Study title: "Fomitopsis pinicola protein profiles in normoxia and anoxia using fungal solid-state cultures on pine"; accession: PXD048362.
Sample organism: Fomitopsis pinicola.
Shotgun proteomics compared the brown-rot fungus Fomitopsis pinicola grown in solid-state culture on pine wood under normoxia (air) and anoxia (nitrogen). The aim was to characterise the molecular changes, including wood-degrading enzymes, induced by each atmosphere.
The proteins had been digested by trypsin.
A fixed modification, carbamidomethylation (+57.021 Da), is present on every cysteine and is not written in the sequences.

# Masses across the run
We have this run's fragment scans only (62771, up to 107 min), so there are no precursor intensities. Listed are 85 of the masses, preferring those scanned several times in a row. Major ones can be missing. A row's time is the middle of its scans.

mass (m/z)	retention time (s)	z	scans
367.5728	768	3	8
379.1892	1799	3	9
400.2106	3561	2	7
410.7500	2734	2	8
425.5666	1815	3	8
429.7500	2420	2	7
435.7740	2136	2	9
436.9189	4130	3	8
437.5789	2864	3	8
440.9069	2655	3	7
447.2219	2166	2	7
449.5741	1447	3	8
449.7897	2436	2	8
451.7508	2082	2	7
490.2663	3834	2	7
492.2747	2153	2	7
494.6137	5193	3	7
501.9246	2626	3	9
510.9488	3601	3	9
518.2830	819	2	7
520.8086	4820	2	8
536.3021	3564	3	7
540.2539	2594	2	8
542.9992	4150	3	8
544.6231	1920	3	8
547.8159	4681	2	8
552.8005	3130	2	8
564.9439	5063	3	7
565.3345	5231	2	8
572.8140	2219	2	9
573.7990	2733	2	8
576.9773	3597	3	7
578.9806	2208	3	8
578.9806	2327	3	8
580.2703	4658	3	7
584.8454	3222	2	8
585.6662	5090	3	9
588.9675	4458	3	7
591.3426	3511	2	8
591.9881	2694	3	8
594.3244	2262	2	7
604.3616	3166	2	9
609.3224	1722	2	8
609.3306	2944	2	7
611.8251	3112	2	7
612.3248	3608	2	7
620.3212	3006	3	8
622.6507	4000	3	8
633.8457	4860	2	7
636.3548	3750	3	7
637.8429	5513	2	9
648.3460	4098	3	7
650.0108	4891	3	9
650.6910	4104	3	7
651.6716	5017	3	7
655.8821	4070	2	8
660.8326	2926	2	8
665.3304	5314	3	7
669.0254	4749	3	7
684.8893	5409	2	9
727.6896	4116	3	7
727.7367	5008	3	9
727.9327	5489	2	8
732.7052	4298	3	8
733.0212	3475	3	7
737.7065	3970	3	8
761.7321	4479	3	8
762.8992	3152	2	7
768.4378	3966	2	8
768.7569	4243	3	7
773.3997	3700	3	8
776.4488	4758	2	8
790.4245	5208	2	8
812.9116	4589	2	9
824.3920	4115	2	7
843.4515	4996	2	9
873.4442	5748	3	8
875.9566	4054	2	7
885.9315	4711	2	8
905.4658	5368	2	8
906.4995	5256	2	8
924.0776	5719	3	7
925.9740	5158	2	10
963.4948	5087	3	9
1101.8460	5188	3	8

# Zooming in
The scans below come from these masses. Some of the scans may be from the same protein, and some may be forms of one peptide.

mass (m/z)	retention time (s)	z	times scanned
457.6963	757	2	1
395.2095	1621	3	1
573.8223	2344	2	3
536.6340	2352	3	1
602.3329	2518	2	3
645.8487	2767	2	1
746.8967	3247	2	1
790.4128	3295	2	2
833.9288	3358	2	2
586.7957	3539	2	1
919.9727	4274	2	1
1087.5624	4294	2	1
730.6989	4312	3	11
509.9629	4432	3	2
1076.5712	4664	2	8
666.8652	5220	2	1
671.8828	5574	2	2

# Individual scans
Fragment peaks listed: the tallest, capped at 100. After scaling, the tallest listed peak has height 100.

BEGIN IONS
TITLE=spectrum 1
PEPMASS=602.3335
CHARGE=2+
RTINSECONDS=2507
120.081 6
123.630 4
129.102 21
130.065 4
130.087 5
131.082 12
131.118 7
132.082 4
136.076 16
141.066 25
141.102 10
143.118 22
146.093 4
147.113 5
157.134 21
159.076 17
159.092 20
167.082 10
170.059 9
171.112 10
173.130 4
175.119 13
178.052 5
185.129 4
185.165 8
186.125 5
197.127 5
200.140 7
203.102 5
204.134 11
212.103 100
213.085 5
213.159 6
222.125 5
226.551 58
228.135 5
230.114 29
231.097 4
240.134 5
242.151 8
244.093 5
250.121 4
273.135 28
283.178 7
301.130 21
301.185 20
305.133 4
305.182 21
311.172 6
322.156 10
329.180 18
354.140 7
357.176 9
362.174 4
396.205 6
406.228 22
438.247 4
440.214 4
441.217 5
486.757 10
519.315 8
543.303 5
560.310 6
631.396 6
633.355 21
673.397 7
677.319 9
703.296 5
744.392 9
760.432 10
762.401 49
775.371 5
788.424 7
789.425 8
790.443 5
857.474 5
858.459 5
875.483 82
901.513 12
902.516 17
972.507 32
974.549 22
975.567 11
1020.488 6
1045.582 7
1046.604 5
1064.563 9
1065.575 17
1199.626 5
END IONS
What each peak is: 147.113 [y1], 204.134 [y2], 305.182 [y3], 406.228 [y4], 519.315 [y5], 633.355 [y6], 762.401 [y7], 875.483 [y8], 438.247 [y8++], 974.549 [y9], 1045.582 [y10], 159.076 [b2], 230.114 [b3], 329.180 [b4], 129.102 [y1-H2O], 130.087 [y1-NH3], 186.125 [y2-H2O], 744.392 [y7-H2O], 857.474 [y8-H2O], 858.459 [y8-NH3], 141.066 [b2-H2O], 212.103 [b3-H2O], 311.172 [b4-H2O], 131.082 [a2], 301.185 [a4], 143.118 [internal-AV-CO], 171.112 [internal-AV], 185.165 [internal-VI-CO], 200.140 [internal-NL-CO], 203.102 [internal-TT], 213.159 [internal-VI], 228.135 [internal-NL], 244.093 [internal-EN], 357.176 [internal-IEN]
Sequence: GTAVIENLTTGK [almost certain]
Protein: Aspergillopepsin (FOMPIDRAFT_1119172, S8EAB0, Fomitopsis schrenkii)

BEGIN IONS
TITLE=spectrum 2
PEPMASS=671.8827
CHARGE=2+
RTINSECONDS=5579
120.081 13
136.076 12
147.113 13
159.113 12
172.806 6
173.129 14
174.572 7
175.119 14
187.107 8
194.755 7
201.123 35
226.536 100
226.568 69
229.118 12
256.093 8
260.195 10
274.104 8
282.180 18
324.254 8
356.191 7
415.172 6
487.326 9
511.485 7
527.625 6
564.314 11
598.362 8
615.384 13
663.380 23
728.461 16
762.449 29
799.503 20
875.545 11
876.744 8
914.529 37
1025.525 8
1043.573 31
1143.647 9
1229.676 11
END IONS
What each peak is: 147.113 [y1], 260.195 [y2], 487.326 [y4], 615.384 [y5], 728.461 [y6], 799.503 [y7], 914.529 [y8], 1043.573 [y9], 1229.676 [y11], 201.123 [b2], 598.362 [y5-NH3], 282.180 [b3-H2O], 173.129 [a2], 356.191 [internal-QQV]
Sequence: LSVEDALQQVLK [almost certain]
Protein: 40S ribosomal protein S12 (FOMPIDRAFT_1023607, S8FRK0, Fomitopsis schrenkii)
Probable co-eluting peptide: ASDLEAYGSNQIVVFLER (3+, m/z 671.01): 175.119 [y1], 274.104 [b3], 564.314 [y4], 663.380 [y5], 762.449 [y6]

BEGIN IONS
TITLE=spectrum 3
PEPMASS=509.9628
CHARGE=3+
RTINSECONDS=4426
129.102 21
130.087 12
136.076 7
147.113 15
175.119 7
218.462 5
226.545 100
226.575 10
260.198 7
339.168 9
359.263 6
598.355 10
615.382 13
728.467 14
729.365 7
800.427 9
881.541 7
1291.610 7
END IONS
Compared with scan 2, this peptide measures about 185.12 Da heavier. Shared peaks include that scan's y1, y2, y5 and y6.
What each peak is: 147.113 [y1], 260.198 [y2], 359.263 [y3], 615.382 [y5], 728.467 [y6], 729.365 [b7], 800.427 [b8], 129.102 [y1-H2O], 130.087 [y1-NH3], 598.355 [y5-NH3]
Sequence: GKLSVEDALQQVLK [highly likely]
Protein: 40S ribosomal protein S12 (FOMPIDRAFT_1023607, S8FRK0, Fomitopsis schrenkii)

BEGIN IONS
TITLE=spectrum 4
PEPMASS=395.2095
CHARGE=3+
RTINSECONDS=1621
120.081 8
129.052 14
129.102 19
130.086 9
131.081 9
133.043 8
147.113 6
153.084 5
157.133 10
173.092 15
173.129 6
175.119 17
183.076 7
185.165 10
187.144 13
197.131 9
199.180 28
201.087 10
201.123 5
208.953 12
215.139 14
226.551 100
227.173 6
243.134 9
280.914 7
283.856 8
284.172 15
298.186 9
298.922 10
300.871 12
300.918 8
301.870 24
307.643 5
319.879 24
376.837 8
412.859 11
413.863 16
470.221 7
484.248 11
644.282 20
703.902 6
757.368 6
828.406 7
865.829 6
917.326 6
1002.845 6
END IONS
What each peak is: 147.113 [y1], 284.172 [y2], 484.248 [y4], 644.282 [y5], 757.368 [y6], 828.406 [y7], 227.173 [b2], 129.102 [y1-H2O], 130.086 [y1-NH3], 470.221 [y8-H2O++], 199.180 [a2], 133.043 [imm C(cam)]
Sequence: LIEALCAEHK [almost certain]
Protein: 40S ribosomal protein S12 (FOMPIDRAFT_1023607, S8FRK0, Fomitopsis schrenkii)

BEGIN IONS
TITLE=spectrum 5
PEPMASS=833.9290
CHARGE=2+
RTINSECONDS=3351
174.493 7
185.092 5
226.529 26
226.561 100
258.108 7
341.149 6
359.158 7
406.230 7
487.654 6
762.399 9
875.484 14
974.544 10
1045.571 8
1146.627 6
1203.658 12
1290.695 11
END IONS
Against scan 1, this peptide measures about 463.19 Da heavier. Recurring here: that scan's y4, y7, y8, y9 and y10.
What each peak is: 406.230 [y4], 762.399 [y7], 875.484 [y8], 974.544 [y9], 1045.571 [y10], 1146.627 [y11], 1203.658 [y12], 1290.695 [y13], 258.108 [b3-H2O], 359.158 [b4-H2O]
Sequence: SSTTSGTAVIENLTTGK [almost certain]
Protein: Aspergillopepsin (FOMPIDRAFT_1119172, S8EAB0, Fomitopsis schrenkii)

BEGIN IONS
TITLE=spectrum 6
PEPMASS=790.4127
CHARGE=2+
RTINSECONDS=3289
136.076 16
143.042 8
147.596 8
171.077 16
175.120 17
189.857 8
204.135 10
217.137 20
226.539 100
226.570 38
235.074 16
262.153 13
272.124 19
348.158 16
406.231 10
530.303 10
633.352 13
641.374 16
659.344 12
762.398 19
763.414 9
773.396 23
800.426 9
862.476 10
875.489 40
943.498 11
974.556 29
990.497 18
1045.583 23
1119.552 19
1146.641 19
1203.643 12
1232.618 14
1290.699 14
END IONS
Relative to scan 5, this peptide measures about 87.03 Da lighter. Shared peaks include that scan's y4, y7, y8, y9, y10, y11, y12 and y13.
What each peak is: 204.135 [y2], 406.231 [y4], 633.352 [y6], 762.398 [y7], 875.489 [y8], 974.556 [y9], 1045.583 [y10], 1146.641 [y11], 1203.643 [y12], 1290.699 [y13], 171.077 [b2-H2O], 272.124 [b3-H2O], 800.426 [b9-H2O]
Sequence: STTSGTAVIENLTTGK [almost certain]
Protein: Aspergillopepsin (FOMPIDRAFT_1119172, S8EAB0, Fomitopsis schrenkii)

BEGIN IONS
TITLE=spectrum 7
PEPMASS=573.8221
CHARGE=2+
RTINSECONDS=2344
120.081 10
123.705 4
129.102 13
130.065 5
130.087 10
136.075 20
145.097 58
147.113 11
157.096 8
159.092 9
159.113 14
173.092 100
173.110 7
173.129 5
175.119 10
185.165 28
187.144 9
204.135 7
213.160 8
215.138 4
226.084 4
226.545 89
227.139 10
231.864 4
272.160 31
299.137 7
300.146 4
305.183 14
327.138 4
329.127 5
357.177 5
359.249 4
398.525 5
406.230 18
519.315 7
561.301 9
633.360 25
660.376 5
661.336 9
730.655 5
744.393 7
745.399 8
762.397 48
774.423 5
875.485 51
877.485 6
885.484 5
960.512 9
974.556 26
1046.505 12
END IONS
Compared with scan 1, this peptide measures about 57.02 Da lighter. The peaks in common include that scan's y2, y3, y4, y5, y6, y7, y8 and y9. Shifted by that mass: that scan's b3 to 173.092 (b2 here), b4 to 272.160 (b3 here).
What each peak is: 147.113 [y1], 204.135 [y2], 305.183 [y3], 406.230 [y4], 519.315 [y5], 633.360 [y6], 762.397 [y7], 875.485 [y8], 974.556 [y9], 173.092 [b2], 272.160 [b3], 129.102 [y1-H2O], 130.087 [y1-NH3], 744.393 [y7-H2O], 145.097 [a2], 185.165 [internal-VI-CO], 187.144 [internal-LT-CO], 213.160 [internal-VI], 215.138 [internal-LT], 357.177 [internal-IEN]
Sequence: TAVIENLTTGK [almost certain]
Protein: Aspergillopepsin (FOMPIDRAFT_1119172, S8EAB0, Fomitopsis schrenkii)

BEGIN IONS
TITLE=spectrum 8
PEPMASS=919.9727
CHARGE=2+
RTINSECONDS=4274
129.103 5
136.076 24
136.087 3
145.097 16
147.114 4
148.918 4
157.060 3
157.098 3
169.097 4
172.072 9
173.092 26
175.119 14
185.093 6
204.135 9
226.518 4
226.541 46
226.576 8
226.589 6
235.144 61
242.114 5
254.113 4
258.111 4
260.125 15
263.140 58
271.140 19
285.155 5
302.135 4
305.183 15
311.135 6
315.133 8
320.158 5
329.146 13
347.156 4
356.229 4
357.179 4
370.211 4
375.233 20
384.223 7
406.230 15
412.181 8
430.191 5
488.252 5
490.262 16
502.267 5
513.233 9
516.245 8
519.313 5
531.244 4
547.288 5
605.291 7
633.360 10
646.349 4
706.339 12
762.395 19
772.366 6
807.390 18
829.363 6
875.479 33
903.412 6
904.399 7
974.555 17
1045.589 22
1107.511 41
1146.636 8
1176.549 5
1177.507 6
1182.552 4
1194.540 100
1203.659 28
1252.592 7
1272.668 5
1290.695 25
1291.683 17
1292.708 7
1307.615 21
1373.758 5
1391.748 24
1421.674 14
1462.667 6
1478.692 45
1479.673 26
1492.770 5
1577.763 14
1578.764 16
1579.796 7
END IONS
Compared with scan 5, this peptide measures about 172.09 Da heavier. The peaks in common include scan 5's y4, y7, y8, y9, y10, y11, y12 and y13.
What each peak is: 147.114 [y1], 204.135 [y2], 305.183 [y3], 406.230 [y4], 519.313 [y5], 633.360 [y6], 762.395 [y7], 875.479 [y8], 974.555 [y9], 1045.589 [y10], 1146.636 [y11], 1203.659 [y12], 1290.695 [y13], 1391.748 [y14], 1492.770 [y15], 1579.796 [y16], 173.092 [b2], 260.125 [b3], 347.156 [b4], 129.103 [y1-H2O], 1272.668 [y13-H2O], 242.114 [b3-H2O], 329.146 [b4-H2O], 430.191 [b5-H2O], 531.244 [b6-H2O], 145.097 [a2], 357.179 [internal-IEN]
Sequence: TASSTTSGTAVIENLTTGK [almost certain]
Protein: Aspergillopepsin (FOMPIDRAFT_1119172, S8EAB0, Fomitopsis schrenkii)

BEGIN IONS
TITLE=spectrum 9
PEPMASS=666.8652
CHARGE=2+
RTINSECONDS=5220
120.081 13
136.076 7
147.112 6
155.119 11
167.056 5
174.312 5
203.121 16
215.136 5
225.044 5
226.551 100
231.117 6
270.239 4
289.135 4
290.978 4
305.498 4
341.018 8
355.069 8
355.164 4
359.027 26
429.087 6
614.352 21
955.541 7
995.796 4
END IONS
What each peak is: 147.112 [y1], 614.352 [y5], 955.541 [y8], 231.117 [b2], 203.121 [a2], 355.164 [internal-PQE], 120.081 [imm F]
Sequence: VMFDLLPQELK [highly likely]
Protein: TauD/TfdA-like domain-containing protein (FOMPIDRAFT_63970, S8DJ16, Fomitopsis schrenkii)

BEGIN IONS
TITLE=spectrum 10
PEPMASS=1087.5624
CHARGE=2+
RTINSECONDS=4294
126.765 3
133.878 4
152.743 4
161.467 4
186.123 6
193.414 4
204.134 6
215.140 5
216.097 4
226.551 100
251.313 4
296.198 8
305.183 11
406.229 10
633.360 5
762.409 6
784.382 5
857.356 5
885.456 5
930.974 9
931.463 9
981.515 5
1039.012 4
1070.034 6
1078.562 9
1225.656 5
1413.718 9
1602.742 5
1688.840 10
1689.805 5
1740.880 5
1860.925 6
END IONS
What each peak is: 204.134 [y2], 305.183 [y3], 406.229 [y4], 633.360 [y6], 784.382 [y7], 1225.656 [y12], 1413.718 [y14], 1688.840 [y17], 1860.925 [y19], 930.974 [y19++], 215.140 [b2], 186.123 [y2-H2O], 296.198 [b3-H2O], 931.463 [b10-H2O], 1078.562 [precursor-H2O++]
Sequence: LTVTASSTTSGTAVIENLTTGK plus a sodium ion in place of a proton (+21.982 Da), site not determined [about even]
Protein: Aspergillopepsin (FOMPIDRAFT_1119172, S8EAB0, Fomitopsis schrenkii), if the peptide is right

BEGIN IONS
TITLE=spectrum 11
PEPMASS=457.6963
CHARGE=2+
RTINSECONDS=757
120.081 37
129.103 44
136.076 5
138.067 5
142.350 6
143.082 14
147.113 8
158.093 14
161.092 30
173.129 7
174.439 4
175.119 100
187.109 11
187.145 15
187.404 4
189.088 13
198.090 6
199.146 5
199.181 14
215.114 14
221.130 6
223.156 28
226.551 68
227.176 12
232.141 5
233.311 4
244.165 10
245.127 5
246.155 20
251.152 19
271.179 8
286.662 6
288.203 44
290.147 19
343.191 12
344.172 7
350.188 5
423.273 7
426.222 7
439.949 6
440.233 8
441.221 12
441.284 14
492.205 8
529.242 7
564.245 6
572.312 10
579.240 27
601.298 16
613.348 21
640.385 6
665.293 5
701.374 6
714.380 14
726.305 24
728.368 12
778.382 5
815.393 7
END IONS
What each peak is: -
Sequence: no reliable match

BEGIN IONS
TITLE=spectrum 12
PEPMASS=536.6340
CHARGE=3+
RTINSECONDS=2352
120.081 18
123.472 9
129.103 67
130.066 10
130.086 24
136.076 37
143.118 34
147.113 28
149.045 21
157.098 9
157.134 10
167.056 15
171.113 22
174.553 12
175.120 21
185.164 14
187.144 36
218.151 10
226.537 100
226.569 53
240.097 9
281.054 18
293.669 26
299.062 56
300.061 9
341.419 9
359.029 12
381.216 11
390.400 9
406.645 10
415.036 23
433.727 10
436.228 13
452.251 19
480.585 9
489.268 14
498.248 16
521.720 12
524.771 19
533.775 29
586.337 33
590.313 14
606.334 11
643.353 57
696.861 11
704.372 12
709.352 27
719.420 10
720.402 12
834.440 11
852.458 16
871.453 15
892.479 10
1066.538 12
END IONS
What each peak is: 175.120 [y1], 489.268 [y4], 586.337 [y5], 293.669 [y5++], 643.353 [y6], 157.098 [b2], 852.458 [b9], 834.440 [b9-H2O], 129.103 [a2]
Sequence: GVLHSVTGTLGPSQVR [highly likely]
Protein: TauD/TfdA-like domain-containing protein (FOMPIDRAFT_63970, S8DJ16, Fomitopsis schrenkii)

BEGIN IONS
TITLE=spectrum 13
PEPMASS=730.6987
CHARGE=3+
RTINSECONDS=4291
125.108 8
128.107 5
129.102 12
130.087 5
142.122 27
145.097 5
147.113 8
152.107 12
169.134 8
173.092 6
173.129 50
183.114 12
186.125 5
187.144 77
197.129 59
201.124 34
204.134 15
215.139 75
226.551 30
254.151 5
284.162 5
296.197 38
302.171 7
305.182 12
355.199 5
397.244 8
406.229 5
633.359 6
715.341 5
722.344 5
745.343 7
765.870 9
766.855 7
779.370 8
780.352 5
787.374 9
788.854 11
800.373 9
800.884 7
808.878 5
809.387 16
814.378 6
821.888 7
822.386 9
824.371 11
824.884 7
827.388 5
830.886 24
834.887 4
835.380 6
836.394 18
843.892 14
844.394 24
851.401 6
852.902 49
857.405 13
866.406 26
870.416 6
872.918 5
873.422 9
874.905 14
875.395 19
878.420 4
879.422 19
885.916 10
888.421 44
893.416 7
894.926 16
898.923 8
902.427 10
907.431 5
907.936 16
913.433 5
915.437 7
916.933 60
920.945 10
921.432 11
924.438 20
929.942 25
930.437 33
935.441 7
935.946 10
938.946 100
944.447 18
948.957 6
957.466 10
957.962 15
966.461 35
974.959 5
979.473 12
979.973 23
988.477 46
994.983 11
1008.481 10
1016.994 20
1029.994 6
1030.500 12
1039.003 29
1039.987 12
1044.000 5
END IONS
Relative to scan 8, this peptide measures about 351.14 Da heavier. Recurring here: scan 8's y1, y2, y3, y4 and y6.
What each peak is: 147.113 [y1], 204.134 [y2], 305.182 [y3], 406.229 [y4], 633.359 [y6], 913.433 [y8], 715.341 [y14++], 765.870 [y15++], 809.387 [y16++], 852.902 [y17++], 888.421 [y18++], 938.946 [y19++], 988.477 [y20++], 1039.003 [y21++], 215.139 [b2], 129.102 [y1-H2O], 130.087 [y1-NH3], 186.125 [y2-H2O], 843.892 [y17-H2O++], 844.394 [y17-NH3++], 879.422 [y18-H2O++], 929.942 [y19-H2O++], 930.437 [y19-NH3++], 979.473 [y20-H2O++], 979.973 [y20-NH3++], 1029.994 [y21-H2O++], 1030.500 [y21-NH3++], 197.129 [b2-H2O], 296.197 [b3-H2O], 397.244 [b4-H2O], 187.144 [a2], 145.097 [internal-TA-CO], 173.092 [internal-TA], 173.129 [internal-TV-CO], 183.114 [internal-TV-H2O], 201.124 [internal-TV], 284.162 [internal-TVT-H2O], 302.171 [internal-TVT]
Sequence: LTVTASSTTSGTAVIENLTTGK + a calcium ion in place of two protons (+37.947 Da) (site open) [highly likely]
Protein: Aspergillopepsin (FOMPIDRAFT_1119172, S8EAB0, Fomitopsis schrenkii)

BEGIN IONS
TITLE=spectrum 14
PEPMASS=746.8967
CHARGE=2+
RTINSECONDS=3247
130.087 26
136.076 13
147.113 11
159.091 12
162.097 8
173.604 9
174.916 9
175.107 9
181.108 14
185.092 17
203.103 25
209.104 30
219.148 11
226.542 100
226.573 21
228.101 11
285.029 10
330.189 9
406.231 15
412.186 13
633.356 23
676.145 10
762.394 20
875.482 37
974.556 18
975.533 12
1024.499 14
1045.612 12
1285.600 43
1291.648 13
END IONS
Relative to scan 6, this peptide measures about 87.03 Da lighter. Recurring here: scan 6's y4, y6, y7, y8 and y9.
What each peak is: 147.113 [y1], 406.231 [y4], 633.356 [y6], 762.394 [y7], 875.482 [y8], 974.556 [y9], 203.103 [b2], 130.087 [y1-NH3], 185.092 [b2-H2O], 175.107 [a2]
Sequence: TTSGTAVIENLTTGK [almost certain]
Protein: Aspergillopepsin (FOMPIDRAFT_1119172, S8EAB0, Fomitopsis schrenkii)

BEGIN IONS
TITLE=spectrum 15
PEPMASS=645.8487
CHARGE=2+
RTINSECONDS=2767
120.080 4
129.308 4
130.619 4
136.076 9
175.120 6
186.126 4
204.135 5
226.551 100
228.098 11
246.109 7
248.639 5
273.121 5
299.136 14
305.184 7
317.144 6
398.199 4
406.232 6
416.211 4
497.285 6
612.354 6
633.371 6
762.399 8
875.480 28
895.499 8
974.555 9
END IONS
Against scan 1, the neutral mass is about 87.03 Da heavier. Recurring here: that scan's y2, y3, y4, y7, y8 and y9. Moved by the same mass: that scan's b2 to 246.109 (b3 here), b3 to 317.144 (b4 here), b4 to 416.211 (b5 here).
What each peak is: 204.135 [y2], 305.184 [y3], 406.232 [y4], 762.399 [y7], 875.480 [y8], 974.555 [y9], 246.109 [b3], 317.144 [b4], 416.211 [b5], 186.126 [y2-H2O], 228.098 [b3-H2O], 299.136 [b4-H2O], 398.199 [b5-H2O]
Sequence: SGTAVIENLTTGK [almost certain]
Protein: Aspergillopepsin (FOMPIDRAFT_1119172, S8EAB0, Fomitopsis schrenkii)

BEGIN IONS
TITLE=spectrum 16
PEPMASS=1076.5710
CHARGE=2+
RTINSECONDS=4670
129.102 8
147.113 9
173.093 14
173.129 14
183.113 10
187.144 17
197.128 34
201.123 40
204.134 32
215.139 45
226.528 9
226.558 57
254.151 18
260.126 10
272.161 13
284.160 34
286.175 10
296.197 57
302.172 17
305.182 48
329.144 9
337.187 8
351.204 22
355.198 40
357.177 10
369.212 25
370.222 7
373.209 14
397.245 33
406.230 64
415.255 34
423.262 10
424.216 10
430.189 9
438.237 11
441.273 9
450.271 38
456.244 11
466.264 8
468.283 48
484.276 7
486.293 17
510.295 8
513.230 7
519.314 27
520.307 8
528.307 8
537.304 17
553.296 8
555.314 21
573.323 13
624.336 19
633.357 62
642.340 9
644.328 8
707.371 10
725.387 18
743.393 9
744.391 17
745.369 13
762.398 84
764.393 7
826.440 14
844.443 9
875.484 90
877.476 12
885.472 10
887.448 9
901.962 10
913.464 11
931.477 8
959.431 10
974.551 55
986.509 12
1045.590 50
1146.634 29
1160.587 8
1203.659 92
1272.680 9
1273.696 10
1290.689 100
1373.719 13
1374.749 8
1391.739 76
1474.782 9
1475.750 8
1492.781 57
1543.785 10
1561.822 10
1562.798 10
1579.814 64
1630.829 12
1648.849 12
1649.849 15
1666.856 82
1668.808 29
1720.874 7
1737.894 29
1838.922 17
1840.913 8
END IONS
Relative to scan 13, this peptide measures about 37.95 Da lighter. The peaks in common include that scan's b2, y1, y2, y3, y4 and y6. Moved by the same mass: scan 13's y8 to 875.484.
What each peak is: 147.113 [y1], 204.134 [y2], 305.182 [y3], 406.230 [y4], 519.314 [y5], 633.357 [y6], 762.398 [y7], 875.484 [y8], 974.551 [y9], 1045.590 [y10], 1146.634 [y11], 1203.659 [y12], 1290.689 [y13], 1391.739 [y14], 1492.781 [y15], 1579.814 [y16], 1666.856 [y17], 1737.894 [y18], 1838.922 [y19], 215.139 [b2], 415.255 [b4], 486.293 [b5], 573.323 [b6], 129.102 [y1-H2O], 744.391 [y7-H2O], 745.369 [y7-NH3], 1272.680 [y13-H2O], 1373.719 [y14-H2O], 1474.782 [y15-H2O], 1475.750 [y15-NH3], 1562.798 [y16-NH3], 1648.849 [y17-H2O], 1720.874 [y18-NH3], 197.128 [b2-H2O], 296.197 [b3-H2O], 397.245 [b4-H2O], 468.283 [b5-H2O], 555.314 [b6-H2O], 642.340 [b7-H2O], 743.393 [b8-H2O], 844.443 [b9-H2O], 931.477 [b10-H2O], 1160.587 [b13-H2O], 187.144 [a2], 173.093 [internal-TA], 173.129 [internal-TV-CO], 183.113 [internal-TV-H2O], 201.123 [internal-TV], 254.151 [internal-VTA-H2O], 260.126 [internal-TAS], 272.161 [internal-VTA], 284.160 [internal-TVT-H2O], 302.172 [internal-TVT], 357.177 [internal-IEN], 373.209 [internal-TVTA], 456.244 [internal-VIEN], 1649.849 [y17-H2O isotope]
Sequence: LTVTASSTTSGTAVIENLTTGK [almost certain]
Protein: Aspergillopepsin (FOMPIDRAFT_1119172, S8EAB0, Fomitopsis schrenkii)

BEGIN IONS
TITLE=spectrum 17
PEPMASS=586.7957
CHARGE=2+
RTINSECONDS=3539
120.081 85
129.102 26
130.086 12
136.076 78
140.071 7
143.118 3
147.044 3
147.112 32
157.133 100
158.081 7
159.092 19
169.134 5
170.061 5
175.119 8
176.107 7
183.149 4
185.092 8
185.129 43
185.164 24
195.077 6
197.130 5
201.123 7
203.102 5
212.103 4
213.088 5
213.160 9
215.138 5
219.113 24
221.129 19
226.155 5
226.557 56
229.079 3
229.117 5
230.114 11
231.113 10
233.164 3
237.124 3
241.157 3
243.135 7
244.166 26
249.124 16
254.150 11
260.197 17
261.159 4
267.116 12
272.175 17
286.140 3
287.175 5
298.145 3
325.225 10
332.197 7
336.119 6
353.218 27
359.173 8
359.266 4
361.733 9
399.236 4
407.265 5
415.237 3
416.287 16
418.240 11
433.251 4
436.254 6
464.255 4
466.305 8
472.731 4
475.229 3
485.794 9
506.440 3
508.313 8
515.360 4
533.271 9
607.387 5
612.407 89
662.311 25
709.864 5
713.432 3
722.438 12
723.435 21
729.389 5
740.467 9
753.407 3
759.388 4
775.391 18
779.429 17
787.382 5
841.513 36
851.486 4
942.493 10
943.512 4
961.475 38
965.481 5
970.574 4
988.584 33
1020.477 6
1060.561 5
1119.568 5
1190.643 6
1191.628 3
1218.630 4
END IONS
What each peak is: 147.112 [y1], 260.197 [y2], 407.265 [y3], 508.313 [y4], 607.387 [y5], 779.429 [y7], 942.493 [y8], 129.102 [y1-H2O], 130.086 [y1-NH3], 213.088 [b2-H2O], 203.102 [a2], 336.119 [internal-YGD], 120.081 [imm F], 136.076 [imm Y]
Sequence: ETYGDVTFLK [almost certain]
Protein: Cytochrome P450 (FOMPIDRAFT_1123461, S8E5Q1, Fomitopsis schrenkii)
Probable co-eluting peptide: AIFTQPVGVIK (2+, m/z 586.86): 185.129 [b2], 332.197 [b3], 359.266 [y3], 416.287 [y4], 612.407 [y6], 740.467 [y7], 841.513 [y8], 988.584 [y9]

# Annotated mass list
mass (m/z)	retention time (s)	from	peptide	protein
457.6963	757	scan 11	unknown	-
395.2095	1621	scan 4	LIEALCAEHK	40S ribosomal protein S12 (S8FRK0)
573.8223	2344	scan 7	TAVIENLTTGK	Aspergillopepsin (S8EAB0)
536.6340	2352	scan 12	GVLHSVTGTLGPSQVR	TauD/TfdA-like domain-containing protein (S8DJ16)
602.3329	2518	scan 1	GTAVIENLTTGK	Aspergillopepsin (S8EAB0)
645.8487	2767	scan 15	SGTAVIENLTTGK	Aspergillopepsin (S8EAB0)
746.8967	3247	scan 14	TTSGTAVIENLTTGK	Aspergillopepsin (S8EAB0)
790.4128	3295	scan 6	STTSGTAVIENLTTGK	Aspergillopepsin (S8EAB0)
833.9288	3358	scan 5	SSTTSGTAVIENLTTGK	Aspergillopepsin (S8EAB0)
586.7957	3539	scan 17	ETYGDVTFLK	Cytochrome P450 (S8E5Q1)
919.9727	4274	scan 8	TASSTTSGTAVIENLTTGK	Aspergillopepsin (S8EAB0)
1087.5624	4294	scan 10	LTVTASSTTSGTAVIENLTTGK plus a sodium ion in place of a proton (+21.982 Da), site not determined (only a guess)	Aspergillopepsin (S8EAB0), if the peptide is right
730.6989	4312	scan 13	LTVTASSTTSGTAVIENLTTGK plus a calcium ion in place of two protons (+37.947 Da), site not determined	Aspergillopepsin (S8EAB0)
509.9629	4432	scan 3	GKLSVEDALQQVLK	40S ribosomal protein S12 (S8FRK0)
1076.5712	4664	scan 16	LTVTASSTTSGTAVIENLTTGK	Aspergillopepsin (S8EAB0)
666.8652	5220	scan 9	VMFDLLPQELK	TauD/TfdA-like domain-containing protein (S8DJ16)
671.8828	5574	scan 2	LSVEDALQQVLK	40S ribosomal protein S12 (S8FRK0)

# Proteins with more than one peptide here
- Scans 1, 5, 6, 7, 8, 13, 14, 15 and 16: 8 peptides of Aspergillopepsin (FOMPIDRAFT_1119172, S8EAB0, Fomitopsis schrenkii). These scans cover residues 154-175 of its 259 residues. Scan 10 may belong here too.
- Scans 2, 3 and 4: 3 peptides of 40S ribosomal protein S12 (FOMPIDRAFT_1023607, S8FRK0, Fomitopsis schrenkii). These scans cover residues 26-39 and 80-89 of its 147 residues.
- Scans 9 and 12: 2 peptides of TauD/TfdA-like domain-containing protein (FOMPIDRAFT_63970, S8DJ16, Fomitopsis schrenkii). These scans cover residues 209-219 and 358-373 of its 398 residues.